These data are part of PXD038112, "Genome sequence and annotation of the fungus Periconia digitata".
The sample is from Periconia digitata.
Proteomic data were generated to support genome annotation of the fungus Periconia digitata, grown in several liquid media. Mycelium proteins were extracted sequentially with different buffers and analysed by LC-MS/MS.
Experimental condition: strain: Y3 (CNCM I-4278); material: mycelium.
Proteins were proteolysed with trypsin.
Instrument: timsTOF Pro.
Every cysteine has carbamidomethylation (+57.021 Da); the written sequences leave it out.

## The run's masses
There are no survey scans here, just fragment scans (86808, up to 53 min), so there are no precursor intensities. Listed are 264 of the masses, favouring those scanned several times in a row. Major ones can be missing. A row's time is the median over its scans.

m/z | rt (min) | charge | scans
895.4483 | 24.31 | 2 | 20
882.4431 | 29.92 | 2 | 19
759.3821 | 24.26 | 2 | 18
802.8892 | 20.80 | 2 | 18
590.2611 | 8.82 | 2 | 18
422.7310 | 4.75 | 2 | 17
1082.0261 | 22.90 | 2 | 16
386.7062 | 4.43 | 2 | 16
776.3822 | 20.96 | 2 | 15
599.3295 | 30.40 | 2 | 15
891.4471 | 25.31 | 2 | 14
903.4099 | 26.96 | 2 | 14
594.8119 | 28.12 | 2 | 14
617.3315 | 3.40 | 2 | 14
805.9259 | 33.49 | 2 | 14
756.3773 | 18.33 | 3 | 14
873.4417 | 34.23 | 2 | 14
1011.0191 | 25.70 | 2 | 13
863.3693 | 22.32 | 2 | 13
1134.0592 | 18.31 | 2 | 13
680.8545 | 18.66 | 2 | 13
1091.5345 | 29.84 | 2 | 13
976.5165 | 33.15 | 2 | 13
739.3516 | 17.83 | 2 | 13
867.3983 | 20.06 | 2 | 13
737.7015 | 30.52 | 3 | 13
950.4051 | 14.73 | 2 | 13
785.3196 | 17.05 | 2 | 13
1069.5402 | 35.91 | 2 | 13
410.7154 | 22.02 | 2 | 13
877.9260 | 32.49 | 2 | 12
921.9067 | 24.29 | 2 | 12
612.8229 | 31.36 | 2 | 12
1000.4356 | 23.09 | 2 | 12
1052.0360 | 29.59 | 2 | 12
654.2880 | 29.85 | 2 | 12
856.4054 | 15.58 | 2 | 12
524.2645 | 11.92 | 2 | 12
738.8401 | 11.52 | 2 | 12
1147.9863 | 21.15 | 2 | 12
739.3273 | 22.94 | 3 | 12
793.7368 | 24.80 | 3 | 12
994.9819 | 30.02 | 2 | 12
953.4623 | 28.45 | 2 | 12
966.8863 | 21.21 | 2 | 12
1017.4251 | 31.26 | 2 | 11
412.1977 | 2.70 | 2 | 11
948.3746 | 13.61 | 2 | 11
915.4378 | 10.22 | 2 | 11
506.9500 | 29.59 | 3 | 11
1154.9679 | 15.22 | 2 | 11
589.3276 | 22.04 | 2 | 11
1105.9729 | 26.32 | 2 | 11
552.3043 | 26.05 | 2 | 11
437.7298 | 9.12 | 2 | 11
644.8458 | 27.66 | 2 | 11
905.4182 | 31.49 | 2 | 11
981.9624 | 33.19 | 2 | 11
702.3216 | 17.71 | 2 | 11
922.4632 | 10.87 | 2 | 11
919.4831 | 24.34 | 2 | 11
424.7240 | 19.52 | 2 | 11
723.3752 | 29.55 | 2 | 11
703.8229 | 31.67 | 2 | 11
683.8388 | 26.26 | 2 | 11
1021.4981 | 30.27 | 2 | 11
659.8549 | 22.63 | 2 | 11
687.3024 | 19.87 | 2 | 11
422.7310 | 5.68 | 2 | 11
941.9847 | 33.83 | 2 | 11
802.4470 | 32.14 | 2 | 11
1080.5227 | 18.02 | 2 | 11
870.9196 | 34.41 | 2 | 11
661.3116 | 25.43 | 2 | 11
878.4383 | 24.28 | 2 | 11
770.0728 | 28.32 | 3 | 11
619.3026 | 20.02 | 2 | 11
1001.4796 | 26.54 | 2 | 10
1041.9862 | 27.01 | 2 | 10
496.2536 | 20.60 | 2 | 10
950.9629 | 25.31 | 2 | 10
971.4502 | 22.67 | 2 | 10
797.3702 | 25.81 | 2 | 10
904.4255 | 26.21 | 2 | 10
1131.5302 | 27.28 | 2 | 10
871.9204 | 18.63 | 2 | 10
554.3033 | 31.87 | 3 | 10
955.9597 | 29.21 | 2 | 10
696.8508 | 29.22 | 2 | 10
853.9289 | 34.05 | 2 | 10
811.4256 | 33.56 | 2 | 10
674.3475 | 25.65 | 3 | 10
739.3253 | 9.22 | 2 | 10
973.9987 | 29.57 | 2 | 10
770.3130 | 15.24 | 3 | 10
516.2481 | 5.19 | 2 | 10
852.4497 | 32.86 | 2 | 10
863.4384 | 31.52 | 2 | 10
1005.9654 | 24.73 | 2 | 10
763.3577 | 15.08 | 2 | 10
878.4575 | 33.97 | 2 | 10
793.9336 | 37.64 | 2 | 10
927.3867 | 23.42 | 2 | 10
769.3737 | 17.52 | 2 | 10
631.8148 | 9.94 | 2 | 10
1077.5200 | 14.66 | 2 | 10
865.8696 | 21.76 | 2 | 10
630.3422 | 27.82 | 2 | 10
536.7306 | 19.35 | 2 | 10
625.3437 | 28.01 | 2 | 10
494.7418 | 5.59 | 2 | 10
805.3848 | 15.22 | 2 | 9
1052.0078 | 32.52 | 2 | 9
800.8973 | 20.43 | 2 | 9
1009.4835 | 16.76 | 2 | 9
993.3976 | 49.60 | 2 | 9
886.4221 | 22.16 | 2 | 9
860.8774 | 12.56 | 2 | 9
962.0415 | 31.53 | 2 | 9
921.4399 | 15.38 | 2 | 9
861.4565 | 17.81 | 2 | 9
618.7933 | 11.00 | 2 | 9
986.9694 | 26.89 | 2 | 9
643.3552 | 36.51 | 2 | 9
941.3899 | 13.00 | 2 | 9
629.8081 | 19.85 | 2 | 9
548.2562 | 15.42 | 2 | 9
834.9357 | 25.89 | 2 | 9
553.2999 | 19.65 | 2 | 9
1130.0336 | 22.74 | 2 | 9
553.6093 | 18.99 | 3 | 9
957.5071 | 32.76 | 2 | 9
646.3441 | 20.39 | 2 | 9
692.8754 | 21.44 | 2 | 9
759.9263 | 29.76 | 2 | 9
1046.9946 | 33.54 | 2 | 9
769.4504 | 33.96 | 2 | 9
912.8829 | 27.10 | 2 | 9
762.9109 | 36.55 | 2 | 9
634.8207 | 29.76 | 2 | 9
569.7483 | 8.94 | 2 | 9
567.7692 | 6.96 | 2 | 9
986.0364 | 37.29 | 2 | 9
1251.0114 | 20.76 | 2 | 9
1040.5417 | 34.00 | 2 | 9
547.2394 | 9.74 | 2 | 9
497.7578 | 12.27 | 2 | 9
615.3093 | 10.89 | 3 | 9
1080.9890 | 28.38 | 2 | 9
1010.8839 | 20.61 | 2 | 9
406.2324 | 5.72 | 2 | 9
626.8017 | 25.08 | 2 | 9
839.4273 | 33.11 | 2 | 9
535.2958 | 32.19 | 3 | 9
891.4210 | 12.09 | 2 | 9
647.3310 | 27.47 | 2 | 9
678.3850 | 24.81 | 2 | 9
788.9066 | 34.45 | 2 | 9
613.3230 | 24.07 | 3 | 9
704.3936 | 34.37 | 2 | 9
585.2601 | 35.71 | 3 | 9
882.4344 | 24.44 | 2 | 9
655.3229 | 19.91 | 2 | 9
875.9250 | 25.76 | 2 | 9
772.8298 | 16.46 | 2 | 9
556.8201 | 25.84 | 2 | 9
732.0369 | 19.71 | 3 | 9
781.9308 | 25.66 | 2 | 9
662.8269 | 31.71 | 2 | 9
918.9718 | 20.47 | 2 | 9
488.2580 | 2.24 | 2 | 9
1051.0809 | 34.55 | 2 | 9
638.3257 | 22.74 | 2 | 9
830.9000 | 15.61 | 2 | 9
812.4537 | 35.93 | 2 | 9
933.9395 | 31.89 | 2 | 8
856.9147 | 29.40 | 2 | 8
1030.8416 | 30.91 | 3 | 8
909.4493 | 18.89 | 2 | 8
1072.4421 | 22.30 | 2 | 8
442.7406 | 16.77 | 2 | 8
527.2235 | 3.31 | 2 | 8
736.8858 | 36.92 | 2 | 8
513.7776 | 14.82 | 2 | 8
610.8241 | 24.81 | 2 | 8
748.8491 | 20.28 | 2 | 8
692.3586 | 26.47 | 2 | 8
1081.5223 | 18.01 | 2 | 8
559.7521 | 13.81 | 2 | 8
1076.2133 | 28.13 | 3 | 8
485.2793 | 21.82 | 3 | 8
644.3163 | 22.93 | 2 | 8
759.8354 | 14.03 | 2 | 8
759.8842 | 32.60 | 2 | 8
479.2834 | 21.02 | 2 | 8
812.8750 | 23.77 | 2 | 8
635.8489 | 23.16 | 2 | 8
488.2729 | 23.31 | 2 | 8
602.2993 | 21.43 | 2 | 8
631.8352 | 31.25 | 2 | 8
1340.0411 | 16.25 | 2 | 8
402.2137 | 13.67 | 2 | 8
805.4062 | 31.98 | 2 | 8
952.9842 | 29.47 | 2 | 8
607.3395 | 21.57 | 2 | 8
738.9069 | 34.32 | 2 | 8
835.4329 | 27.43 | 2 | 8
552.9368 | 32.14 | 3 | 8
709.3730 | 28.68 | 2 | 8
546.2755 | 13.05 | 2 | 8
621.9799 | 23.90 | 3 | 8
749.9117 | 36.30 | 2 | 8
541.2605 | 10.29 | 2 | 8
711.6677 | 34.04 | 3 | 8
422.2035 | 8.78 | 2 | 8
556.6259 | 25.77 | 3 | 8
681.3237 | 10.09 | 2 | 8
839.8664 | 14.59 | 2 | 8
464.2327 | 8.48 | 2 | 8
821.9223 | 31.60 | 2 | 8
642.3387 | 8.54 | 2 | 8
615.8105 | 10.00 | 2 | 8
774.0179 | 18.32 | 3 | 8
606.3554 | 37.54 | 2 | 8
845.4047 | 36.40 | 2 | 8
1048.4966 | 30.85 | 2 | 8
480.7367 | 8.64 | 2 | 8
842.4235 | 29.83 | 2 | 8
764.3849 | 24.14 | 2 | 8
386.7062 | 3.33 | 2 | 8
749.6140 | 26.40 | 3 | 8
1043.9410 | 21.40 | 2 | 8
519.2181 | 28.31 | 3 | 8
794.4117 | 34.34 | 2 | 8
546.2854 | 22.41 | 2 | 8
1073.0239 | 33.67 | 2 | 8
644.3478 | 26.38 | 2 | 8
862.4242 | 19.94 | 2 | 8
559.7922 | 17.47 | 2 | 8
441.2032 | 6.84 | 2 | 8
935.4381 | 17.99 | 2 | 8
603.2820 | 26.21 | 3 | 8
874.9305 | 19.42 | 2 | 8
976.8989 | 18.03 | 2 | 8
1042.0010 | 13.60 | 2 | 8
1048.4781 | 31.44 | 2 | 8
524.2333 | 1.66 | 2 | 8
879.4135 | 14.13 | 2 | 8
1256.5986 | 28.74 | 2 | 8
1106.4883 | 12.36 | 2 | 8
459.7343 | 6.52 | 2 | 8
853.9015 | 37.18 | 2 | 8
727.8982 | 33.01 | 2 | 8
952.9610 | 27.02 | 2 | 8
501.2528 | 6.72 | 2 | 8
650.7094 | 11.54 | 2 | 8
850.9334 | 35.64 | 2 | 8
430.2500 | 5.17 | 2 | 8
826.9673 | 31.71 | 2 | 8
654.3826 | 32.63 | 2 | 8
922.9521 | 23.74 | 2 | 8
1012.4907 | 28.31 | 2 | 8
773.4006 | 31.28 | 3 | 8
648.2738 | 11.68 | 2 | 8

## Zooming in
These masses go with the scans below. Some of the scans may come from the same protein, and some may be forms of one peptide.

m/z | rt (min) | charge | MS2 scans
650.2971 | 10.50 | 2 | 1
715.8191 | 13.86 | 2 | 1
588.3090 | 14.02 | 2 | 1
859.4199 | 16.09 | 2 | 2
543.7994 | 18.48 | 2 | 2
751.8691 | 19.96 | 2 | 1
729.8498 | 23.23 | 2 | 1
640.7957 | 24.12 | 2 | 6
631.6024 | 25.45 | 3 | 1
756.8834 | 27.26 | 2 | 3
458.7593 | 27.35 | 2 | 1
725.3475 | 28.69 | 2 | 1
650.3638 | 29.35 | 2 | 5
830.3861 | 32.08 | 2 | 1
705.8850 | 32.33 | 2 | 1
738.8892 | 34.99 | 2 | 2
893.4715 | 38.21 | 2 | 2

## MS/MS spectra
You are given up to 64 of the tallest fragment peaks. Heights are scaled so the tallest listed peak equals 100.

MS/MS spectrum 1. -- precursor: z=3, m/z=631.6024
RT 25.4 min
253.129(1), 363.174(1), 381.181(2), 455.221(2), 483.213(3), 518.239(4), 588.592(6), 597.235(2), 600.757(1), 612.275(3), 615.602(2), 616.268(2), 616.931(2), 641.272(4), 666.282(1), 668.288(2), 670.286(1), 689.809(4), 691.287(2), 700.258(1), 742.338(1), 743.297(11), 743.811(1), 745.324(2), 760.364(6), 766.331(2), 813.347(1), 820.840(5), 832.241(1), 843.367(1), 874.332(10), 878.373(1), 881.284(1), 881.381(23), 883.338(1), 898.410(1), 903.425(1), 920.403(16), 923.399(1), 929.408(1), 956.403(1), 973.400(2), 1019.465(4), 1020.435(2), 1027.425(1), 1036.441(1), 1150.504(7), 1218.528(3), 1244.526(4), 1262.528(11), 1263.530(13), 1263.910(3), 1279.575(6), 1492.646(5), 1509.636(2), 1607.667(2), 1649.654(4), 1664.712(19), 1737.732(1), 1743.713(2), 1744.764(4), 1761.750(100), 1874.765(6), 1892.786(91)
Sequences that fit:
- MPARSGTSGSSMNTSTSFS (prob. 0.50)
Source protein: mRNA export factor GLE1 (PDIGIT_LOCUS820, A0A9W4U3Q1), if the peptide is right
Matched peaks:
253.129(1) = ?, 363.174(1) = ?, 381.181(2) = ?, 455.221(2) = ?, 483.213(3) = ?, 518.239(4) = ?, 588.592(6) = ?, 597.235(2) = ?, 600.757(1) = ?, 612.275(3) = ?, 615.602(2) = ?, 616.268(2) = ?, 616.931(2) = ?, 641.272(4) = ?, 666.282(1) = ?, 668.288(2) = ?, 670.286(1) = ?, 689.809(4) = ?, 691.287(2) = ?, 700.258(1) = ?, 742.338(1) = ?, 743.297(11) = ?, 743.811(1) = ?, 745.324(2) = ?, 760.364(6) = ?, 766.331(2) = ?, 813.347(1) = ?, 820.840(5) = b(17)^2, 832.241(1) = ?, 843.367(1) = ?, 874.332(10) = ?, 878.373(1) = ?, 881.284(1) = ?, 881.381(23) = y(18)^2, 883.338(1) = ?, 898.410(1) = ?, 903.425(1) = ?, 920.403(16) = ?, 923.399(1) = ?, 929.408(1) = ?, 956.403(1) = ?, 973.400(2) = ?, 1019.465(4) = b(11), 1020.435(2) = ?, 1027.425(1) = ?, 1036.441(1) = ?, 1150.504(7) = b(12), 1218.528(3) = ?, 1244.526(4) = ?, 1262.528(11) = ?, 1263.530(13) = ?, 1263.910(3) = ?, 1279.575(6) = ?, 1492.646(5) = ?, 1509.636(2) = ?, 1607.667(2) = ?, 1649.654(4) = ?, 1664.712(19) = y(17), 1737.732(1) = ?, 1743.713(2) = ?, 1744.764(4) = y(18)-NH3, 1761.750(100) = y(18), 1874.765(6) = ?, 1892.786(91) = ?

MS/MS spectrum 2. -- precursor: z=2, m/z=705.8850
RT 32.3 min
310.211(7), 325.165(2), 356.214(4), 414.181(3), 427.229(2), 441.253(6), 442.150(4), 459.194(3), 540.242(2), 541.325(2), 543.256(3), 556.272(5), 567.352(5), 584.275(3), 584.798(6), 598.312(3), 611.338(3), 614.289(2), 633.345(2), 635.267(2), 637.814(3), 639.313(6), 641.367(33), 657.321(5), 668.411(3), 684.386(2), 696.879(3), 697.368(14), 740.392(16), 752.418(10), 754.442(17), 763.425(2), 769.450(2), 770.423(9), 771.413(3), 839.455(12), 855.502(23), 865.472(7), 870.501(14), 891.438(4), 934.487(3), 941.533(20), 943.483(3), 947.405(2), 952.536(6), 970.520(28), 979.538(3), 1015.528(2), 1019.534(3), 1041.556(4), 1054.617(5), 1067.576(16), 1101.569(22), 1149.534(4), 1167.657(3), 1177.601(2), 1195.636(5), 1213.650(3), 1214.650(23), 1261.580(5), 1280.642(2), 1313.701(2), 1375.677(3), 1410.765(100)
Sequences that fit:
- PVLMDTLPVNGVR (prob. 0.99)
Source protein: Large ribosomal subunit protein mL67 (PDIGIT_LOCUS5757, A0A9W4UD00)
Matched peaks:
310.211(7) = b(3), 325.165(2) = ?, 356.214(4) = ?, 414.181(3) = ?, 427.229(2) = ?, 441.253(6) = b(4), 442.150(4) = ?, 459.194(3) = ?, 540.242(2) = ?, 541.325(2) = ?, 543.256(3) = ?, 556.272(5) = b(5), 567.352(5) = ?, 584.275(3) = ?, 584.798(6) = ?, 598.312(3) = ?, 611.338(3) = ?, 614.289(2) = ?, 633.345(2) = ?, 635.267(2) = ?, 637.814(3) = ?, 639.313(6) = b(6)-H2O, 641.367(33) = y(6), 657.321(5) = b(6), 668.411(3) = ?, 684.386(2) = ?, 696.879(3) = p-H2O^2, 697.368(14) = p-NH3^2, 740.392(16) = ?, 752.418(10) = ?, 754.442(17) = y(7), 763.425(2) = ?, 769.450(2) = ?, 770.423(9) = b(7), 771.413(3) = ?, 839.455(12) = ?, 855.502(23) = y(8), 865.472(7) = ?, 870.501(14) = ?, 891.438(4) = ?, 934.487(3) = ?, 941.533(20) = ?, 943.483(3) = ?, 947.405(2) = ?, 952.536(6) = y(9)-H2O, 970.520(28) = y(9), 979.538(3) = ?, 1015.528(2) = ?, 1019.534(3) = ?, 1041.556(4) = ?, 1054.617(5) = ?, 1067.576(16) = ?, 1101.569(22) = y(10), 1149.534(4) = ?, 1167.657(3) = ?, 1177.601(2) = ?, 1195.636(5) = ?, 1213.650(3) = ?, 1214.650(23) = y(11), 1261.580(5) = ?, 1280.642(2) = ?, 1313.701(2) = y(12), 1375.677(3) = ?, 1410.765(100) = p

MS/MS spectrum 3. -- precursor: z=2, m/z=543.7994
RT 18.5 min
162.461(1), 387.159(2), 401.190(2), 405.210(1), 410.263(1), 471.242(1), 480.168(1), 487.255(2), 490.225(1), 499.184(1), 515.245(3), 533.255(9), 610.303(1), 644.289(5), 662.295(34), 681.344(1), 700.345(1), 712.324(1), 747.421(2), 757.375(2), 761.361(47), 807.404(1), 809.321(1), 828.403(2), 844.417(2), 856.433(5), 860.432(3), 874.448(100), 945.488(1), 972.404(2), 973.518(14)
Sequences that fit:
- LVLVEEQEK (prob. 0.98)
Source protein: mRNA export factor GLE1 (PDIGIT_LOCUS820, A0A9W4U3Q1)
Matched peaks:
162.461(1) = ?, 387.159(2) = ?, 401.190(2) = ?, 405.210(1) = ?, 410.263(1) = ?, 471.242(1) = LVEE internal, 480.168(1) = ?, 487.255(2) = y(8)^2, 490.225(1) = ?, 499.184(1) = ?, 515.245(3) = y(4)-H2O, 533.255(9) = y(4), 610.303(1) = ?, 644.289(5) = y(5)-H2O, 662.295(34) = y(5), 681.344(1) = ?, 700.345(1) = ?, 712.324(1) = ?, 747.421(2) = ?, 757.375(2) = ?, 761.361(47) = y(6), 807.404(1) = ?, 809.321(1) = ?, 828.403(2) = ?, 844.417(2) = ?, 856.433(5) = y(7)-H2O, 860.432(3) = ?, 874.448(100) = y(7), 945.488(1) = ?, 972.404(2) = ?, 973.518(14) = y(8)

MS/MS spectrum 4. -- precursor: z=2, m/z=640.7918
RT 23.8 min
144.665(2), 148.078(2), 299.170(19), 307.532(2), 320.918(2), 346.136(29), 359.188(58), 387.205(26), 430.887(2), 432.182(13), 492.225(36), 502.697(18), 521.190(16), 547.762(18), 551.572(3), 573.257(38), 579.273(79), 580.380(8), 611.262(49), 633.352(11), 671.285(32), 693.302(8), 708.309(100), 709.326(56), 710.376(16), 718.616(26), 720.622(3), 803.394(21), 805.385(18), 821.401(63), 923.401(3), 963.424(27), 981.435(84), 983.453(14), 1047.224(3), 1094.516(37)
Sequences that fit:
- ADLCIEGYPDK (prob. 0.99)
Source protein: Phosducin domain-containing protein (PDIGIT_LOCUS8895, A0A9W4XPA9)
Matched peaks:
144.665(2) = ?, 148.078(2) = ?, 299.170(19) = ?, 307.532(2) = ?, 320.918(2) = ?, 346.136(29) = ?, 359.188(58) = y(3), 387.205(26) = LCI internal, 430.887(2) = ?, 432.182(13) = ?, 492.225(36) = ?, 502.697(18) = ?, 521.190(16) = ?, 547.762(18) = y(9)^2, 551.572(3) = ?, 573.257(38) = ?, 579.273(79) = y(5), 580.380(8) = ?, 611.262(49) = ?, 633.352(11) = ?, 671.285(32) = ?, 693.302(8) = ?, 708.309(100) = y(6), 709.326(56) = ?, 710.376(16) = ?, 718.616(26) = ?, 720.622(3) = ?, 803.394(21) = y(7)-H2O, 805.385(18) = ?, 821.401(63) = y(7), 923.401(3) = ?, 963.424(27) = y(8)-H2O, 981.435(84) = y(8), 983.453(14) = ?, 1047.224(3) = ?, 1094.516(37) = y(9)

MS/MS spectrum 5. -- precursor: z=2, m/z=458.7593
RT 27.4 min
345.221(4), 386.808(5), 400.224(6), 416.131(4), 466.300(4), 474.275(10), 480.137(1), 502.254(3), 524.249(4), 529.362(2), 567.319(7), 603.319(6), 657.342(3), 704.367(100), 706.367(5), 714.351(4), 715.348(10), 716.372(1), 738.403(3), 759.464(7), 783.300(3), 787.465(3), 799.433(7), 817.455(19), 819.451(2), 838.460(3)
Sequences that fit:
- VLTEIWR (prob. 0.95)
Source protein: Phosducin domain-containing protein (PDIGIT_LOCUS8895, A0A9W4XPA9)
Matched peaks:
345.221(4) = ?, 386.808(5) = ?, 400.224(6) = y(6)-H2O^2, 416.131(4) = ?, 466.300(4) = ?, 474.275(10) = y(3), 480.137(1) = ?, 502.254(3) = ?, 524.249(4) = ?, 529.362(2) = ?, 567.319(7) = ?, 603.319(6) = y(4), 657.342(3) = ?, 704.367(100) = y(5), 706.367(5) = ?, 714.351(4) = ?, 715.348(10) = ?, 716.372(1) = ?, 738.403(3) = ?, 759.464(7) = ?, 783.300(3) = ?, 787.465(3) = ?, 799.433(7) = y(6)-H2O, 817.455(19) = y(6), 819.451(2) = ?, 838.460(3) = ?

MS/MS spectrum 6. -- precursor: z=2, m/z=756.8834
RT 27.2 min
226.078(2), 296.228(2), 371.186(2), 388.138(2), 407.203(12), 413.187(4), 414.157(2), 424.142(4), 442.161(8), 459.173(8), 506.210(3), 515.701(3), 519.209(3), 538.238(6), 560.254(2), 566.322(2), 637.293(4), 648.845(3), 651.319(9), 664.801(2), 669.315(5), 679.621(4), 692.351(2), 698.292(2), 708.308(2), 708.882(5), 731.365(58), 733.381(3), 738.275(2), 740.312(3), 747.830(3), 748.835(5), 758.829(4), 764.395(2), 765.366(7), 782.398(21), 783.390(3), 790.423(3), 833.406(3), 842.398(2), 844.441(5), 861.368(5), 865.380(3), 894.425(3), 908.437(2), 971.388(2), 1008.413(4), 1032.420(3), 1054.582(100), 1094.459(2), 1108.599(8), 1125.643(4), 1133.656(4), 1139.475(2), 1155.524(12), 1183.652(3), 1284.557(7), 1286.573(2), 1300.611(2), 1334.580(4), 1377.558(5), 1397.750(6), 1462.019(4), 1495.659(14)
Sequences that fit:
- SENGAPLIPSDSLGR (prob. 0.90)
Source protein: Uncharacterized protein (PDIGIT_LOCUS2745, A0A9W4XFF0)
Matched peaks:
226.078(2) = ?, 296.228(2) = ?, 371.186(2) = ?, 388.138(2) = ?, 407.203(12) = ?, 413.187(4) = ?, 414.157(2) = ?, 424.142(4) = ?, 442.161(8) = ?, 459.173(8) = ?, 506.210(3) = ?, 515.701(3) = ?, 519.209(3) = ?, 538.238(6) = ?, 560.254(2) = ?, 566.322(2) = ?, 637.293(4) = ?, 648.845(3) = y(13)^2, 651.319(9) = ?, 664.801(2) = ?, 669.315(5) = b(7), 679.621(4) = ?, 692.351(2) = ?, 698.292(2) = ?, 708.308(2) = ?, 708.882(5) = ?, 731.365(58) = y(7), 733.381(3) = ?, 738.275(2) = ?, 740.312(3) = ?, 747.830(3) = ?, 748.835(5) = ?, 758.829(4) = ?, 764.395(2) = b(8)-H2O, 765.366(7) = b(8)-NH3, 782.398(21) = b(8), 783.390(3) = ?, 790.423(3) = ?, 833.406(3) = ?, 842.398(2) = ?, 844.441(5) = y(8), 861.368(5) = ?, 865.380(3) = ?, 894.425(3) = ?, 908.437(2) = ?, 971.388(2) = ?, 1008.413(4) = ?, 1032.420(3) = ?, 1054.582(100) = y(10), 1094.459(2) = ?, 1108.599(8) = y(11)-NH3, 1125.643(4) = ?, 1133.656(4) = ?, 1139.475(2) = ?, 1155.524(12) = ?, 1183.652(3) = ?, 1284.557(7) = ?, 1286.573(2) = ?, 1300.611(2) = ?, 1334.580(4) = ?, 1377.558(5) = ?, 1397.750(6) = ?, 1462.019(4) = ?, 1495.659(14) = ?

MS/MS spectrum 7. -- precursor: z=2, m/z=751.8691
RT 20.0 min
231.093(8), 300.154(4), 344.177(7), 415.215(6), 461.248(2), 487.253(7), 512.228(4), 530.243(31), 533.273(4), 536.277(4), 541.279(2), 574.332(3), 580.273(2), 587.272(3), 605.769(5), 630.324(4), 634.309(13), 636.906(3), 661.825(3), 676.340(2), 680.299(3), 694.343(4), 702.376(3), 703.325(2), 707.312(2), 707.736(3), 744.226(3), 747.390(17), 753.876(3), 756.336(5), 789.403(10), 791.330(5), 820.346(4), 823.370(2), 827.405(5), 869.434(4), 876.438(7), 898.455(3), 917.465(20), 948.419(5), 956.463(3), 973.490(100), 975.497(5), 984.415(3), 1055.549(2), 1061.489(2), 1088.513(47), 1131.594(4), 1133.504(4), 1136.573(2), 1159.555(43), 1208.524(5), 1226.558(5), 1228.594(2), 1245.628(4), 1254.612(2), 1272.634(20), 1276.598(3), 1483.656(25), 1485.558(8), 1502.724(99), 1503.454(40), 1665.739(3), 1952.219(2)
Sequences that fit:
- TEIADPEITTEQR (prob. 0.99)
Source protein: Large ribosomal subunit protein mL67 (PDIGIT_LOCUS5757, A0A9W4UD00)
Matched peaks:
231.093(8) = b(2), 300.154(4) = IAD internal, 344.177(7) = b(3), 415.215(6) = b(4), 461.248(2) = ?, 487.253(7) = y(8)^2, 512.228(4) = b(5)-H2O, 530.243(31) = b(5), 533.273(4) = y(4), 536.277(4) = ?, 541.279(2) = ?, 574.332(3) = ?, 580.273(2) = y(10)^2, 587.272(3) = ?, 605.769(5) = ?, 630.324(4) = ?, 634.309(13) = y(5), 636.906(3) = ?, 661.825(3) = ?, 676.340(2) = ?, 680.299(3) = ?, 694.343(4) = ?, 702.376(3) = ?, 703.325(2) = ?, 707.312(2) = ?, 707.736(3) = ?, 744.226(3) = ?, 747.390(17) = y(6), 753.876(3) = ?, 756.336(5) = b(7), 789.403(10) = ?, 791.330(5) = ?, 820.346(4) = ?, 823.370(2) = ?, 827.405(5) = ?, 869.434(4) = b(8), 876.438(7) = y(7), 898.455(3) = ?, 917.465(20) = ?, 948.419(5) = ?, 956.463(3) = y(8)-NH3, 973.490(100) = y(8), 975.497(5) = ?, 984.415(3) = ?, 1055.549(2) = ?, 1061.489(2) = ?, 1088.513(47) = y(9), 1131.594(4) = ?, 1133.504(4) = ?, 1136.573(2) = ?, 1159.555(43) = y(10), 1208.524(5) = ?, 1226.558(5) = ?, 1228.594(2) = ?, 1245.628(4) = ?, 1254.612(2) = y(11)-H2O, 1272.634(20) = y(11), 1276.598(3) = ?, 1483.656(25) = ?, 1485.558(8) = ?, 1502.724(99) = p, 1503.454(40) = ?, 1665.739(3) = ?, 1952.219(2) = ?
Likely also present: EIATHQETSQTLQSELNQAK/3 at m/z 752.70, with y(6) 702.376, y(7) 789.403, y(8) 917.465, y(10) 1131.594, b(11) 1226.558

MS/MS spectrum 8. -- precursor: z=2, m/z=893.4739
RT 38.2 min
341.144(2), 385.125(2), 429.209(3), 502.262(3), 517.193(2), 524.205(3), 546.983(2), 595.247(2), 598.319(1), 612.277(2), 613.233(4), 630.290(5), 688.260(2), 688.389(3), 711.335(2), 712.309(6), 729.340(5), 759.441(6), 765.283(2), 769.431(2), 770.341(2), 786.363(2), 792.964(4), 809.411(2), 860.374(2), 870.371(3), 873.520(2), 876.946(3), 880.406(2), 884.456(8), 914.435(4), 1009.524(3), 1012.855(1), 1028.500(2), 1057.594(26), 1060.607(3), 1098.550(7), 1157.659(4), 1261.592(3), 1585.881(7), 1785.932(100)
Sequences that fit:
- NSGSGNLVGQLAGSLLGGGK (prob. 0.90)
Source protein: WW domain-containing protein (PDIGIT_LOCUS6762, A0A9W4UDH6)
Matched peaks:
341.144(2) = ?, 385.125(2) = ?, 429.209(3) = ?, 502.262(3) = ?, 517.193(2) = b(6), 524.205(3) = ?, 546.983(2) = ?, 595.247(2) = ?, 598.319(1) = ?, 612.277(2) = b(7)-H2O, 613.233(4) = ?, 630.290(5) = b(7), 688.260(2) = ?, 688.389(3) = y(8), 711.335(2) = b(8)-H2O, 712.309(6) = b(8)-NH3, 729.340(5) = b(8), 759.441(6) = y(9), 765.283(2) = ?, 769.431(2) = ?, 770.341(2) = ?, 786.363(2) = b(9), 792.964(4) = ?, 809.411(2) = ?, 860.374(2) = ?, 870.371(3) = ?, 873.520(2) = ?, 876.946(3) = ?, 880.406(2) = ?, 884.456(8) = p-H2O^2, 914.435(4) = b(10), 1009.524(3) = b(11)-H2O, 1012.855(1) = ?, 1028.500(2) = ?, 1057.594(26) = y(12), 1060.607(3) = ?, 1098.550(7) = b(12), 1157.659(4) = ?, 1261.592(3) = ?, 1585.881(7) = ?, 1785.932(100) = p

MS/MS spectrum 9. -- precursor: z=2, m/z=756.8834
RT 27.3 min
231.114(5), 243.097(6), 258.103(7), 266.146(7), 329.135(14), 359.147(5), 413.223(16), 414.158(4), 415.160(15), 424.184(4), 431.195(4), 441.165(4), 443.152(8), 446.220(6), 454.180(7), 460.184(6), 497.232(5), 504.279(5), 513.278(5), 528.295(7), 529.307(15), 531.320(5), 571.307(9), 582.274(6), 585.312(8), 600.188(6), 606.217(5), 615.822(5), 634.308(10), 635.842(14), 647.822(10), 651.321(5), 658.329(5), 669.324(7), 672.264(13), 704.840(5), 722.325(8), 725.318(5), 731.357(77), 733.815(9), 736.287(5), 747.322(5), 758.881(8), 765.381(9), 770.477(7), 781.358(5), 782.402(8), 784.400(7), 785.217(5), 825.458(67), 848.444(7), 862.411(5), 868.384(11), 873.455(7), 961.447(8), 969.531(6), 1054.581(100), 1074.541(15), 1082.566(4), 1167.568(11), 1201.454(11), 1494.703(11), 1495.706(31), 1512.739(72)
The same precursor as scan 6 and at about the same time. Recurring here: that scan's b(7), b(8), y(7) and y(10).
Sequences that fit:
- SENGAPLIPSDSLGR (prob. 0.90)
Source protein: Uncharacterized protein (PDIGIT_LOCUS2745, A0A9W4XFF0)
Matched peaks:
231.114(5) = ?, 243.097(6) = ?, 258.103(7) = ?, 266.146(7) = ?, 329.135(14) = ?, 359.147(5) = ?, 413.223(16) = ?, 414.158(4) = ?, 415.160(15) = ?, 424.184(4) = ?, 431.195(4) = ?, 441.165(4) = b(5)-H2O, 443.152(8) = ?, 446.220(6) = ?, 454.180(7) = ?, 460.184(6) = ?, 497.232(5) = ?, 504.279(5) = ?, 513.278(5) = ?, 528.295(7) = ?, 529.307(15) = ?, 531.320(5) = ?, 571.307(9) = ?, 582.274(6) = ?, 585.312(8) = ?, 600.188(6) = ?, 606.217(5) = ?, 615.822(5) = ?, 634.308(10) = y(6), 635.842(14) = ?, 647.822(10) = ?, 651.321(5) = b(7)-H2O, 658.329(5) = ?, 669.324(7) = b(7), 672.264(13) = ?, 704.840(5) = y(14)-NH3^2, 722.325(8) = ?, 725.318(5) = ?, 731.357(77) = y(7), 733.815(9) = ?, 736.287(5) = ?, 747.322(5) = ?, 758.881(8) = ?, 765.381(9) = b(8)-NH3, 770.477(7) = ?, 781.358(5) = ?, 782.402(8) = b(8), 784.400(7) = ?, 785.217(5) = ?, 825.458(67) = ?, 848.444(7) = ?, 862.411(5) = b(9)-NH3, 868.384(11) = ?, 873.455(7) = ?, 961.447(8) = ?, 969.531(6) = ?, 1054.581(100) = y(10), 1074.541(15) = ?, 1082.566(4) = ?, 1167.568(11) = ?, 1201.454(11) = ?, 1494.703(11) = ?, 1495.706(31) = ?, 1512.739(72) = ?

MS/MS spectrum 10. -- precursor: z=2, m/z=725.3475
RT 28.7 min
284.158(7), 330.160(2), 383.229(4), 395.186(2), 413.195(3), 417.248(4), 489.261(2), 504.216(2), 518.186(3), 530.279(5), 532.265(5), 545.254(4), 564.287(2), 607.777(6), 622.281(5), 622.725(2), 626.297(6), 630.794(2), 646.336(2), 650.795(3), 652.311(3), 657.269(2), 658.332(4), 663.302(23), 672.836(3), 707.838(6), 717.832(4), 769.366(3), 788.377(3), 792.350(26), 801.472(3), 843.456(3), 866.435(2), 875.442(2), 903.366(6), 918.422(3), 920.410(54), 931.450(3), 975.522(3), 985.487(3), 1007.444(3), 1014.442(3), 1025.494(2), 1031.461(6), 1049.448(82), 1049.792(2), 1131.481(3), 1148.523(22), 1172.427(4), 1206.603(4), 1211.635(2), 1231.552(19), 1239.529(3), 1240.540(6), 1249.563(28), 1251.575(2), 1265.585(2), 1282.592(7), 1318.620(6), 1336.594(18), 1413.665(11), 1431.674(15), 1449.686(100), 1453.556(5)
Sequences that fit:
- LSTVEQEMDELR (prob. 0.99)
Source protein: Large ribosomal subunit protein mL67 (PDIGIT_LOCUS5757, A0A9W4UD00)
Matched peaks:
284.158(7) = b(3)-H2O, 330.160(2) = ?, 383.229(4) = b(4)-H2O, 395.186(2) = ?, 413.195(3) = ?, 417.248(4) = y(3), 489.261(2) = ?, 504.216(2) = ?, 518.186(3) = EQEM internal, 530.279(5) = b(5), 532.265(5) = y(4), 545.254(4) = ?, 564.287(2) = ?, 607.777(6) = ?, 622.281(5) = ?, 622.725(2) = ?, 626.297(6) = ?, 630.794(2) = ?, 646.336(2) = ?, 650.795(3) = ?, 652.311(3) = ?, 657.269(2) = ?, 658.332(4) = b(6), 663.302(23) = y(5), 672.836(3) = ?, 707.838(6) = ?, 717.832(4) = ?, 769.366(3) = b(7)-H2O, 788.377(3) = ?, 792.350(26) = y(6), 801.472(3) = ?, 843.456(3) = ?, 866.435(2) = ?, 875.442(2) = ?, 903.366(6) = y(7)-NH3, 918.422(3) = b(8), 920.410(54) = y(7), 931.450(3) = ?, 975.522(3) = ?, 985.487(3) = ?, 1007.444(3) = ?, 1014.442(3) = ?, 1025.494(2) = ?, 1031.461(6) = y(8)-H2O, 1049.448(82) = y(8), 1049.792(2) = ?, 1131.481(3) = y(9)-NH3, 1148.523(22) = y(9), 1172.427(4) = ?, 1206.603(4) = ?, 1211.635(2) = ?, 1231.552(19) = y(10)-H2O, 1239.529(3) = ?, 1240.540(6) = ?, 1249.563(28) = y(10), 1251.575(2) = ?, 1265.585(2) = ?, 1282.592(7) = ?, 1318.620(6) = ?, 1336.594(18) = y(11), 1413.665(11) = ?, 1431.674(15) = ?, 1449.686(100) = p, 1453.556(5) = ?

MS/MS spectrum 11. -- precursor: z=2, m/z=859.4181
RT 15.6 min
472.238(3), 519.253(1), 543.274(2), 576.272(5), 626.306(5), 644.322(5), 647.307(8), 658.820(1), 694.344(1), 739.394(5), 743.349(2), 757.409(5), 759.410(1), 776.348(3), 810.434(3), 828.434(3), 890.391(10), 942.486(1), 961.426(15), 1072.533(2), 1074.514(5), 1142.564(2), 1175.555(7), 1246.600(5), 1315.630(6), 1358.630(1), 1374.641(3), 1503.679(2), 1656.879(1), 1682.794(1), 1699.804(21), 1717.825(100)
Sequences that fit:
- LTEQATLANEAGSEQR (prob. 0.99)
Source protein: Large ribosomal subunit protein mL67 (PDIGIT_LOCUS5757, A0A9W4UD00)
Matched peaks:
472.238(3) = b(4), 519.253(1) = y(4), 543.274(2) = b(5), 576.272(5) = y(5), 626.306(5) = b(6)-H2O, 644.322(5) = b(6), 647.307(8) = y(6), 658.820(1) = ?, 694.344(1) = ?, 739.394(5) = b(7)-H2O, 743.349(2) = y(14)-H2O^2, 757.409(5) = b(7), 759.410(1) = ?, 776.348(3) = y(7), 810.434(3) = b(8)-H2O, 828.434(3) = b(8), 890.391(10) = y(8), 942.486(1) = b(9), 961.426(15) = y(9), 1072.533(2) = ?, 1074.514(5) = y(10), 1142.564(2) = b(11), 1175.555(7) = y(11), 1246.600(5) = y(12), 1315.630(6) = ?, 1358.630(1) = ?, 1374.641(3) = y(13), 1503.679(2) = y(14), 1656.879(1) = ?, 1682.794(1) = ?, 1699.804(21) = ?, 1717.825(100) = p

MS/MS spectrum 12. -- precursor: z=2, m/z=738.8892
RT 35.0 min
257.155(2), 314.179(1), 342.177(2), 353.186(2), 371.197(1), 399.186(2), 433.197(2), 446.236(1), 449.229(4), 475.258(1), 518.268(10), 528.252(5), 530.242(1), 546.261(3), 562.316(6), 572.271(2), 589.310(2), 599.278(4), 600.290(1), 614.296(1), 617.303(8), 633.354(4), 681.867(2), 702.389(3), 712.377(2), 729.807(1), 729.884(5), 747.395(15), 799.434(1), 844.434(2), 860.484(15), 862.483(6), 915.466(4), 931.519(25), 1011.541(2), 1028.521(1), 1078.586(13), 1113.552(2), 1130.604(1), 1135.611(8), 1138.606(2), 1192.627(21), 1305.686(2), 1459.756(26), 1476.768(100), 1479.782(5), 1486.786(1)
Sequences that fit:
- GGGLGGFALNALTGGSK (prob. 0.99)
Source protein: WW domain-containing protein (PDIGIT_LOCUS6762, A0A9W4UDH6)
Matched peaks:
257.155(2) = ?, 314.179(1) = a(5), 342.177(2) = b(5), 353.186(2) = ?, 371.197(1) = ?, 399.186(2) = ?, 433.197(2) = ?, 446.236(1) = FALN internal, 449.229(4) = y(5), 475.258(1) = ?, 518.268(10) = a(7), 528.252(5) = b(7)-H2O, 530.242(1) = ?, 546.261(3) = b(7), 562.316(6) = y(6), 572.271(2) = ?, 589.310(2) = a(8), 599.278(4) = ?, 600.290(1) = ?, 614.296(1) = ?, 617.303(8) = b(8), 633.354(4) = y(7), 681.867(2) = y(15)^2, 702.389(3) = ?, 712.377(2) = b(9)-H2O, 729.807(1) = ?, 729.884(5) = p-H2O^2, 747.395(15) = y(8), 799.434(1) = ?, 844.434(2) = b(10), 860.484(15) = y(9), 862.483(6) = ?, 915.466(4) = b(11), 931.519(25) = y(10), 1011.541(2) = b(12)-NH3, 1028.521(1) = ?, 1078.586(13) = y(11), 1113.552(2) = ?, 1130.604(1) = ?, 1135.611(8) = y(12), 1138.606(2) = ?, 1192.627(21) = y(13), 1305.686(2) = ?, 1459.756(26) = ?, 1476.768(100) = p, 1479.782(5) = ?, 1486.786(1) = ?

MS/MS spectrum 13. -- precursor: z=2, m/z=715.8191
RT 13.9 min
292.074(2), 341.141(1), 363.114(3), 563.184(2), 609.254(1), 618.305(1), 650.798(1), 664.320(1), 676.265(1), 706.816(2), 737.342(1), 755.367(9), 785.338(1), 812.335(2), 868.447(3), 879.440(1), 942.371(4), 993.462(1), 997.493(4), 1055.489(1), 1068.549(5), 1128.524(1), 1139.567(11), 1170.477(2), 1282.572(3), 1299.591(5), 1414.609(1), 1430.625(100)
Sequences that fit:
- MCAAEIHEIDNK (prob. 0.99)
Source protein: Mitochondrial division protein 1 (PDIGIT_LOCUS15324, A0A9W4UTL6)
Matched peaks:
292.074(2) = b(2), 341.141(1) = ?, 363.114(3) = b(3), 563.184(2) = b(5), 609.254(1) = ?, 618.305(1) = y(5), 650.798(1) = ?, 664.320(1) = ?, 676.265(1) = b(6), 706.816(2) = p-H2O^2, 737.342(1) = y(6)-H2O, 755.367(9) = y(6), 785.338(1) = ?, 812.335(2) = ?, 868.447(3) = y(7), 879.440(1) = ?, 942.371(4) = b(8), 993.462(1) = ?, 997.493(4) = y(8), 1055.489(1) = ?, 1068.549(5) = y(9), 1128.524(1) = ?, 1139.567(11) = y(10), 1170.477(2) = b(10), 1282.572(3) = y(11)-NH3, 1299.591(5) = y(11), 1414.609(1) = ?, 1430.625(100) = p

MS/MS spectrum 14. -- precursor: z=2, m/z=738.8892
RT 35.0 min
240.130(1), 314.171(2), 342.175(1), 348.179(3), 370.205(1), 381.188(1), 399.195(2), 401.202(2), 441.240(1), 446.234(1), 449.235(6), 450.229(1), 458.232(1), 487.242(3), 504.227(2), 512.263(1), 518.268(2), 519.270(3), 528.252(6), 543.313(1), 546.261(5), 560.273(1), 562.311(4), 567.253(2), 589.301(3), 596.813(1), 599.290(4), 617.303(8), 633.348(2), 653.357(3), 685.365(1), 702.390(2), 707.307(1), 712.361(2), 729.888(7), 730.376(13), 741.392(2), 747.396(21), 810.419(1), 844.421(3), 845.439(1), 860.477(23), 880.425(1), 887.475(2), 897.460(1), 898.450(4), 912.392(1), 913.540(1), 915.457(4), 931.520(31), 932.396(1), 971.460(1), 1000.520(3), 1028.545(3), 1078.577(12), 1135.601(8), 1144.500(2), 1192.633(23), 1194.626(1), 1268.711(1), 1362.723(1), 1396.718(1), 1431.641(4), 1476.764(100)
Same precursor as scan 12 and at about the same time. Recurring here: that scan's y(6), y(7), y(8), y(9), y(10), y(11), y(12) and y(13).
Sequences that fit:
- GGGLGGFALNALTGGSK (prob. 0.99)
Source protein: WW domain-containing protein (PDIGIT_LOCUS6762, A0A9W4UDH6)
Matched peaks:
240.130(1) = ?, 314.171(2) = ?, 342.175(1) = b(5), 348.179(3) = y(4), 370.205(1) = ALNA internal, 381.188(1) = b(6)-H2O, 399.195(2) = b(6), 401.202(2) = ?, 441.240(1) = ?, 446.234(1) = FALN internal, 449.235(6) = y(5), 450.229(1) = ?, 458.232(1) = ?, 487.242(3) = ?, 504.227(2) = ?, 512.263(1) = ?, 518.268(2) = a(7), 519.270(3) = ?, 528.252(6) = b(7)-H2O, 543.313(1) = ?, 546.261(5) = b(7), 560.273(1) = ?, 562.311(4) = y(6), 567.253(2) = ?, 589.301(3) = a(8), 596.813(1) = y(13)^2, 599.290(4) = b(8)-H2O, 617.303(8) = b(8), 633.348(2) = y(7), 653.357(3) = y(14)^2, 685.365(1) = ?, 702.390(2) = a(9), 707.307(1) = ?, 712.361(2) = b(9)-H2O, 729.888(7) = p-H2O^2, 730.376(13) = b(9), 741.392(2) = ?, 747.396(21) = y(8), 810.419(1) = ?, 844.421(3) = b(10), 845.439(1) = ?, 860.477(23) = y(9), 880.425(1) = ?, 887.475(2) = ?, 897.460(1) = b(11)-H2O, 898.450(4) = b(11)-NH3, 912.392(1) = ?, 913.540(1) = ?, 915.457(4) = b(11), 931.520(31) = y(10), 932.396(1) = ?, 971.460(1) = ?, 1000.520(3) = ?, 1028.545(3) = b(12), 1078.577(12) = y(11), 1135.601(8) = y(12), 1144.500(2) = ?, 1192.633(23) = y(13), 1194.626(1) = ?, 1268.711(1) = ?, 1362.723(1) = y(15), 1396.718(1) = ?, 1431.641(4) = ?, 1476.764(100) = p

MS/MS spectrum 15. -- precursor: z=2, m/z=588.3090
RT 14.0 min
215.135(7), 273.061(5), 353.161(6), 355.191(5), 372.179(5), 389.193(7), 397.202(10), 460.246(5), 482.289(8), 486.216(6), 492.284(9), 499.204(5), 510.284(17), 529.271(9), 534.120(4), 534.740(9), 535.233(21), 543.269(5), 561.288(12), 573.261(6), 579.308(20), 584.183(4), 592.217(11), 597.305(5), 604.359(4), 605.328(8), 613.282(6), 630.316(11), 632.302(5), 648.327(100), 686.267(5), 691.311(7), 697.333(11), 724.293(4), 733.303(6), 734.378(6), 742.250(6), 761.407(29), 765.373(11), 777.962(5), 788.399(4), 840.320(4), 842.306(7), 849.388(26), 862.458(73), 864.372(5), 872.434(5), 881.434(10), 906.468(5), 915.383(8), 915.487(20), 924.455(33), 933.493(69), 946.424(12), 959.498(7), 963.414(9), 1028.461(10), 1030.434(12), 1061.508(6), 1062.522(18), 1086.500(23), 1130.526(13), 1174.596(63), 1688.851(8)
Sequences that fit:
- ELATLSTAQNK (prob. 0.99)
Source protein: Large ribosomal subunit protein mL67 (PDIGIT_LOCUS5757, A0A9W4UD00)
Matched peaks:
215.135(7) = a(2), 273.061(5) = ?, 353.161(6) = ?, 355.191(5) = ?, 372.179(5) = y(3)-NH3, 389.193(7) = ?, 397.202(10) = b(4)-H2O, 460.246(5) = y(4), 482.289(8) = ?, 486.216(6) = ?, 492.284(9) = ?, 499.204(5) = ?, 510.284(17) = b(5)-H2O, 529.271(9) = ?, 534.120(4) = ?, 534.740(9) = ?, 535.233(21) = ?, 543.269(5) = ?, 561.288(12) = y(5), 573.261(6) = ?, 579.308(20) = p-H2O^2, 584.183(4) = ?, 592.217(11) = ?, 597.305(5) = ?, 604.359(4) = ?, 605.328(8) = ?, 613.282(6) = ?, 630.316(11) = y(6)-H2O, 632.302(5) = ?, 648.327(100) = y(6), 686.267(5) = ?, 691.311(7) = ?, 697.333(11) = ?, 724.293(4) = ?, 733.303(6) = ?, 734.378(6) = ?, 742.250(6) = ?, 761.407(29) = y(7), 765.373(11) = ?, 777.962(5) = ?, 788.399(4) = ?, 840.320(4) = ?, 842.306(7) = ?, 849.388(26) = ?, 862.458(73) = y(8), 864.372(5) = ?, 872.434(5) = ?, 881.434(10) = ?, 906.468(5) = ?, 915.383(8) = ?, 915.487(20) = b(9), 924.455(33) = ?, 933.493(69) = y(9), 946.424(12) = ?, 959.498(7) = ?, 963.414(9) = ?, 1028.461(10) = ?, 1030.434(12) = ?, 1061.508(6) = ?, 1062.522(18) = ?, 1086.500(23) = ?, 1130.526(13) = ?, 1174.596(63) = ?, 1688.851(8) = ?

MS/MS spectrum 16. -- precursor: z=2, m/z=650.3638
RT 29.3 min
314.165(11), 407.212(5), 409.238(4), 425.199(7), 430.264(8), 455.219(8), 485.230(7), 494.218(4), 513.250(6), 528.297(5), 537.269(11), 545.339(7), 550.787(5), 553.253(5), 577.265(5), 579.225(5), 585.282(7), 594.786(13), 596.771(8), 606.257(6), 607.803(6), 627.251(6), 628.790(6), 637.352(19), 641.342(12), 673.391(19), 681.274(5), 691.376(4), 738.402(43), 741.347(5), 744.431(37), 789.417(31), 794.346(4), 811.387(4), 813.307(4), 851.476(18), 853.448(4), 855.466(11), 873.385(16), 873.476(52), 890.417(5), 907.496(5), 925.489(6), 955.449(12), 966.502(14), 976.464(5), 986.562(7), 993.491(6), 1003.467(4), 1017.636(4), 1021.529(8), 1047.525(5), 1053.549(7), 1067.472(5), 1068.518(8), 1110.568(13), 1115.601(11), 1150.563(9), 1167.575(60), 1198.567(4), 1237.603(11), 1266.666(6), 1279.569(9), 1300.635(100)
Sequences that fit:
- LAELEAQVASLR (prob. 0.99)
Source protein: Uncharacterized protein (PDIGIT_LOCUS2745, A0A9W4XFF0)
Matched peaks:
314.165(11) = b(3), 407.212(5) = ?, 409.238(4) = b(4)-H2O, 425.199(7) = ?, 430.264(8) = ?, 455.219(8) = ?, 485.230(7) = ?, 494.218(4) = ?, 513.250(6) = ?, 528.297(5) = ?, 537.269(11) = ?, 545.339(7) = y(5), 550.787(5) = ?, 553.253(5) = ?, 577.265(5) = ?, 579.225(5) = ?, 585.282(7) = ?, 594.786(13) = ?, 596.771(8) = ?, 606.257(6) = ?, 607.803(6) = ?, 627.251(6) = ?, 628.790(6) = ?, 637.352(19) = ?, 641.342(12) = ?, 673.391(19) = y(6), 681.274(5) = ?, 691.376(4) = ?, 738.402(43) = ?, 741.347(5) = ?, 744.431(37) = y(7), 789.417(31) = ?, 794.346(4) = ?, 811.387(4) = ?, 813.307(4) = ?, 851.476(18) = ?, 853.448(4) = ?, 855.466(11) = y(8)-H2O, 873.385(16) = ?, 873.476(52) = y(8), 890.417(5) = ?, 907.496(5) = b(9)-H2O, 925.489(6) = b(9), 955.449(12) = ?, 966.502(14) = ?, 976.464(5) = ?, 986.562(7) = y(9), 993.491(6) = ?, 1003.467(4) = ?, 1017.636(4) = ?, 1021.529(8) = ?, 1047.525(5) = ?, 1053.549(7) = ?, 1067.472(5) = ?, 1068.518(8) = ?, 1110.568(13) = ?, 1115.601(11) = y(10), 1150.563(9) = ?, 1167.575(60) = ?, 1198.567(4) = ?, 1237.603(11) = ?, 1266.666(6) = ?, 1279.569(9) = ?, 1300.635(100) = ?
Likely also present: MGGSDITETFIK/2 at m/z 649.82, with y(5) 637.352, y(6) 738.402, y(10) 1110.568, y(11) 1167.575

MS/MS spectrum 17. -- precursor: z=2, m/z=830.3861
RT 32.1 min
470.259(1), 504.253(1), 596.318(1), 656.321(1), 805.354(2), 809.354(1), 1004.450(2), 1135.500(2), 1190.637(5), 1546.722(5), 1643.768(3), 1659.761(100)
Sequences that fit:
- LPAGWMAQWDNQSR (prob. 0.90)
Source protein: WW domain-containing protein (PDIGIT_LOCUS6762, A0A9W4UDH6)
Matched peaks:
470.259(1) = ?, 504.253(1) = y(4), 596.318(1) = ?, 656.321(1) = b(6), 805.354(2) = y(6), 809.354(1) = ?, 1004.450(2) = y(8), 1135.500(2) = y(9), 1190.637(5) = ?, 1546.722(5) = ?, 1643.768(3) = ?, 1659.761(100) = p

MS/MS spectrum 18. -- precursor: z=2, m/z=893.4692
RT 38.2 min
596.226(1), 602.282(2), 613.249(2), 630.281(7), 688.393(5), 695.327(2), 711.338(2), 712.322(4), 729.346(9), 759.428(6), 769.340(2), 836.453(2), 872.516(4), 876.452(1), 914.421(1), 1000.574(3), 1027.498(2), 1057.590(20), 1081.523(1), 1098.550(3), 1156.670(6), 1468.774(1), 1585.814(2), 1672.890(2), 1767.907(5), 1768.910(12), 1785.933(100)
The same precursor as scan 8 and at about the same time. The peaks in common include scan 8's b(7), b(8), b(10), b(12), y(8), y(9) and y(12).
Sequences that fit:
- NSGSGNLVGQLAGSLLGGGK (prob. 0.90)
Source protein: WW domain-containing protein (PDIGIT_LOCUS6762, A0A9W4UDH6)
Matched peaks:
596.226(1) = ?, 602.282(2) = a(7), 613.249(2) = b(7)-NH3, 630.281(7) = b(7), 688.393(5) = y(8), 695.327(2) = ?, 711.338(2) = b(8)-H2O, 712.322(4) = b(8)-NH3, 729.346(9) = b(8), 759.428(6) = y(9), 769.340(2) = b(9)-NH3, 836.453(2) = y(19)^2, 872.516(4) = y(10), 876.452(1) = ?, 914.421(1) = b(10), 1000.574(3) = y(11), 1027.498(2) = b(11), 1057.590(20) = y(12), 1081.523(1) = b(12)-NH3, 1098.550(3) = b(12), 1156.670(6) = y(13), 1468.774(1) = b(16), 1585.814(2) = ?, 1672.890(2) = ?, 1767.907(5) = ?, 1768.910(12) = ?, 1785.933(100) = p

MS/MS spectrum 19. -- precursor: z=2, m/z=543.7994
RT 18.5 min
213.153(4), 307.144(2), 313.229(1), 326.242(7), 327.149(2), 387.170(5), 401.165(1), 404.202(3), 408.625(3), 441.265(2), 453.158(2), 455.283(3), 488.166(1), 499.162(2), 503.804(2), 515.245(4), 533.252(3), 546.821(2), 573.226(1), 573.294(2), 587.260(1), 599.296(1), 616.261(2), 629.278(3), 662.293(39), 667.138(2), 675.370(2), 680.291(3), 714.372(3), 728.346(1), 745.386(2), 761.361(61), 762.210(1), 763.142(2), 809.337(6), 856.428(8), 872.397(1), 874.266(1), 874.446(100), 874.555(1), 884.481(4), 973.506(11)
Same precursor as scan 3 and at about the same time. Recurring here: scan 3's y(4), y(5), y(6), y(7) and y(8).
Sequences that fit:
- LVLVEEQEK (prob. 0.95)
Source protein: mRNA export factor GLE1 (PDIGIT_LOCUS820, A0A9W4U3Q1)
Matched peaks:
213.153(4) = ?, 307.144(2) = ?, 313.229(1) = ?, 326.242(7) = b(3), 327.149(2) = ?, 387.170(5) = ?, 401.165(1) = ?, 404.202(3) = ?, 408.625(3) = ?, 441.265(2) = VLVE internal, 453.158(2) = ?, 455.283(3) = ?, 488.166(1) = ?, 499.162(2) = ?, 503.804(2) = ?, 515.245(4) = y(4)-H2O, 533.252(3) = y(4), 546.821(2) = ?, 573.226(1) = ?, 573.294(2) = ?, 587.260(1) = ?, 599.296(1) = ?, 616.261(2) = ?, 629.278(3) = ?, 662.293(39) = y(5), 667.138(2) = ?, 675.370(2) = ?, 680.291(3) = ?, 714.372(3) = ?, 728.346(1) = ?, 745.386(2) = ?, 761.361(61) = y(6), 762.210(1) = ?, 763.142(2) = ?, 809.337(6) = ?, 856.428(8) = y(7)-H2O, 872.397(1) = ?, 874.266(1) = ?, 874.446(100) = y(7), 874.555(1) = ?, 884.481(4) = ?, 973.506(11) = y(8)

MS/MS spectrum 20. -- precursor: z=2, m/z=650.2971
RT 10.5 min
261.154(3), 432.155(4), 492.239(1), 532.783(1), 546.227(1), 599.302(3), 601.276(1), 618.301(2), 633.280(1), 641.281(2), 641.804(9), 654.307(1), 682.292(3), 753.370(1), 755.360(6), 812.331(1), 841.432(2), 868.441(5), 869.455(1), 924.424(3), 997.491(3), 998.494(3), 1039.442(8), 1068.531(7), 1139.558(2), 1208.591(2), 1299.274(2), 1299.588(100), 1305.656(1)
Relative to scan 13, the neutral mass is about 131.04 Da lighter. Recurring here: scan 13's y(5), y(6), y(7), y(8), y(9) and y(10). Moved by the same mass: scan 13's b(10) to 1039.442 (b(9) here).
Sequences that fit:
- CAAEIHEIDNK (prob. 0.99)
Source protein: Mitochondrial division protein 1 (PDIGIT_LOCUS15324, A0A9W4UTL6)
Matched peaks:
261.154(3) = y(2), 432.155(4) = b(4), 492.239(1) = ?, 532.783(1) = ?, 546.227(1) = ?, 599.302(3) = ?, 601.276(1) = y(5)-NH3, 618.301(2) = y(5), 633.280(1) = ?, 641.281(2) = p-H2O^2, 641.804(9) = ?, 654.307(1) = ?, 682.292(3) = b(6), 753.370(1) = ?, 755.360(6) = y(6), 812.331(1) = ?, 841.432(2) = ?, 868.441(5) = y(7), 869.455(1) = ?, 924.424(3) = b(8), 997.491(3) = y(8), 998.494(3) = y(8) 13C, 1039.442(8) = b(9), 1068.531(7) = y(9), 1139.558(2) = y(10), 1208.591(2) = ?, 1299.274(2) = ?, 1299.588(100) = p, 1305.656(1) = ?

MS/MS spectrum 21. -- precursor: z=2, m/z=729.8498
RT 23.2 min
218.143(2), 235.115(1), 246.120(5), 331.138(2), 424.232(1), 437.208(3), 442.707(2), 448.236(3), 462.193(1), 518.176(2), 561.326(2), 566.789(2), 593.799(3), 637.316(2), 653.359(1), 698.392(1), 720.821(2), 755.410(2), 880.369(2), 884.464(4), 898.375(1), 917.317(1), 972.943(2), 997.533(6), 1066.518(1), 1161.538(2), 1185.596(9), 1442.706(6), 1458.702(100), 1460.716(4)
Sequences that fit:
- CIGMLEGHLSSVR (prob. 0.99)
Source protein: Mitochondrial division protein 1 (PDIGIT_LOCUS15324, A0A9W4UTL6)
Matched peaks:
218.143(2) = ?, 235.115(1) = ?, 246.120(5) = ?, 331.138(2) = b(3), 424.232(1) = ?, 437.208(3) = ?, 442.707(2) = ?, 448.236(3) = ?, 462.193(1) = b(4), 518.176(2) = ?, 561.326(2) = y(5), 566.789(2) = ?, 593.799(3) = ?, 637.316(2) = ?, 653.359(1) = ?, 698.392(1) = y(6), 720.821(2) = ?, 755.410(2) = y(7), 880.369(2) = b(8)-H2O, 884.464(4) = y(8), 898.375(1) = b(8), 917.317(1) = ?, 972.943(2) = ?, 997.533(6) = y(9), 1066.518(1) = ?, 1161.538(2) = ?, 1185.596(9) = y(11), 1442.706(6) = ?, 1458.702(100) = p, 1460.716(4) = ?

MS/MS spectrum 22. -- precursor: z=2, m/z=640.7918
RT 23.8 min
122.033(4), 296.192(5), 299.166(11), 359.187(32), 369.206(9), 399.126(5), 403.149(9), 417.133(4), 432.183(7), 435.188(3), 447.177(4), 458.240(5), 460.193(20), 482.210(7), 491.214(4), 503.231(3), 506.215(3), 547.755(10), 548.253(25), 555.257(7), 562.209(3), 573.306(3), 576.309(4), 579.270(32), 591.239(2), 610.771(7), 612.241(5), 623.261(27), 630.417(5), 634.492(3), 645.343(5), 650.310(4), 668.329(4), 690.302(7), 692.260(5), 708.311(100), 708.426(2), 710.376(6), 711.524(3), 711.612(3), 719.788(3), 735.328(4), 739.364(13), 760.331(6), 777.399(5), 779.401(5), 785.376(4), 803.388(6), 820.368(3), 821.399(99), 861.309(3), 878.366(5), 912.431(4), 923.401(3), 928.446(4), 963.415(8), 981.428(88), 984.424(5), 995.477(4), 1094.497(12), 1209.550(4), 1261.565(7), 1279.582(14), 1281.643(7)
The same precursor as scan 4 and at about the same time. Recurring here: scan 4's y(3), y(5), y(6), y(7), y(8), y(9) and y(9)^2.
Sequences that fit:
- ADLCIEGYPDK (prob. 0.99)
Source protein: Phosducin domain-containing protein (PDIGIT_LOCUS8895, A0A9W4XPA9)
Matched peaks:
122.033(4) = ?, 296.192(5) = ?, 299.166(11) = ?, 359.187(32) = y(3), 369.206(9) = ?, 399.126(5) = ?, 403.149(9) = ?, 417.133(4) = ?, 432.183(7) = a(4), 435.188(3) = ?, 447.177(4) = ?, 458.240(5) = ?, 460.193(20) = b(4), 482.210(7) = y(8)-H2O^2, 491.214(4) = y(8)^2, 503.231(3) = ?, 506.215(3) = ?, 547.755(10) = y(9)^2, 548.253(25) = ?, 555.257(7) = b(5)-H2O, 562.209(3) = ?, 573.306(3) = ?, 576.309(4) = ?, 579.270(32) = y(5), 591.239(2) = ?, 610.771(7) = ?, 612.241(5) = ?, 623.261(27) = ?, 630.417(5) = ?, 634.492(3) = ?, 645.343(5) = ?, 650.310(4) = ?, 668.329(4) = ?, 690.302(7) = y(6)-H2O, 692.260(5) = ?, 708.311(100) = y(6), 708.426(2) = ?, 710.376(6) = ?, 711.524(3) = ?, 711.612(3) = ?, 719.788(3) = ?, 735.328(4) = ?, 739.364(13) = ?, 760.331(6) = ?, 777.399(5) = ?, 779.401(5) = ?, 785.376(4) = ?, 803.388(6) = y(7)-H2O, 820.368(3) = ?, 821.399(99) = y(7), 861.309(3) = ?, 878.366(5) = ?, 912.431(4) = ?, 923.401(3) = ?, 928.446(4) = ?, 963.415(8) = y(8)-H2O, 981.428(88) = y(8), 984.424(5) = ?, 995.477(4) = ?, 1094.497(12) = y(9), 1209.550(4) = y(10), 1261.565(7) = ?, 1279.582(14) = ?, 1281.643(7) = ?

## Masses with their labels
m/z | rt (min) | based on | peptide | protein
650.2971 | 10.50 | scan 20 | CAAEIHEIDNK | Mitochondrial division protein 1 (A0A9W4UTL6)
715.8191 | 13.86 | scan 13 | MCAAEIHEIDNK | Mitochondrial division protein 1 (A0A9W4UTL6)
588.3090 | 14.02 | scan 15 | ELATLSTAQNK | Large ribosomal subunit protein mL67 (A0A9W4UD00)
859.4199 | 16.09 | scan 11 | LTEQATLANEAGSEQR | Large ribosomal subunit protein mL67 (A0A9W4UD00)
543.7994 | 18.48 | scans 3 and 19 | LVLVEEQEK | mRNA export factor GLE1 (A0A9W4U3Q1)
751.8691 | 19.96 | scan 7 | TEIADPEITTEQR | Large ribosomal subunit protein mL67 (A0A9W4UD00)
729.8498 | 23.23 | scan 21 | CIGMLEGHLSSVR | Mitochondrial division protein 1 (A0A9W4UTL6)
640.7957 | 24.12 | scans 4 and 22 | ADLCIEGYPDK | Phosducin domain-containing protein (A0A9W4XPA9)
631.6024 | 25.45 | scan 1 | MPARSGTSGSSMNTSTSFS (uncertain) | mRNA export factor GLE1 (A0A9W4U3Q1), if the peptide is right
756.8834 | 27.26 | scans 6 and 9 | SENGAPLIPSDSLGR | Uncharacterized protein (A0A9W4XFF0)
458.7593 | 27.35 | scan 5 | VLTEIWR | Phosducin domain-containing protein (A0A9W4XPA9)
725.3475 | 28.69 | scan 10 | LSTVEQEMDELR | Large ribosomal subunit protein mL67 (A0A9W4UD00)
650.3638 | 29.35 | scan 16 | LAELEAQVASLR | Uncharacterized protein (A0A9W4XFF0)
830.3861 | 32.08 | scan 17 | LPAGWMAQWDNQSR | WW domain-containing protein (A0A9W4UDH6)
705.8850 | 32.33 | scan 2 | PVLMDTLPVNGVR | Large ribosomal subunit protein mL67 (A0A9W4UD00)
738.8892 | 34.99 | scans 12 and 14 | GGGLGGFALNALTGGSK | WW domain-containing protein (A0A9W4UDH6)
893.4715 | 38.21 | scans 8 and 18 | NSGSGNLVGQLAGSLLGGGK | WW domain-containing protein (A0A9W4UDH6)

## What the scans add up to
- Scans 2, 7, 10, 11 and 15: 5 peptides of Large ribosomal subunit protein mL67 (PDIGIT_LOCUS5757, A0A9W4UD00). These scans cover residues 242-252, 317-357 and 432-444 of its 512 residues.
- Scans 4, 5 and 22: 2 peptides of Phosducin domain-containing protein (PDIGIT_LOCUS8895, A0A9W4XPA9). These scans cover residues 138-144 and 160-170 of its 250 residues.
- Scans 6, 9 and 16: 2 peptides of Uncharacterized protein (PDIGIT_LOCUS2745, A0A9W4XFF0). These scans cover residues 76-87 and 259-273 of its 478 residues.
- Scans 8, 12, 14, 17 and 18: 3 peptides of WW domain-containing protein (PDIGIT_LOCUS6762, A0A9W4UDH6). These scans cover residues 25-38, 103-119 and 123-142 of its 413 residues.
- Scans 13, 20 and 21: 3 peptides of Mitochondrial division protein 1 (PDIGIT_LOCUS15324, A0A9W4UTL6). These scans cover residues 204-215 and 365-377 of its 678 residues.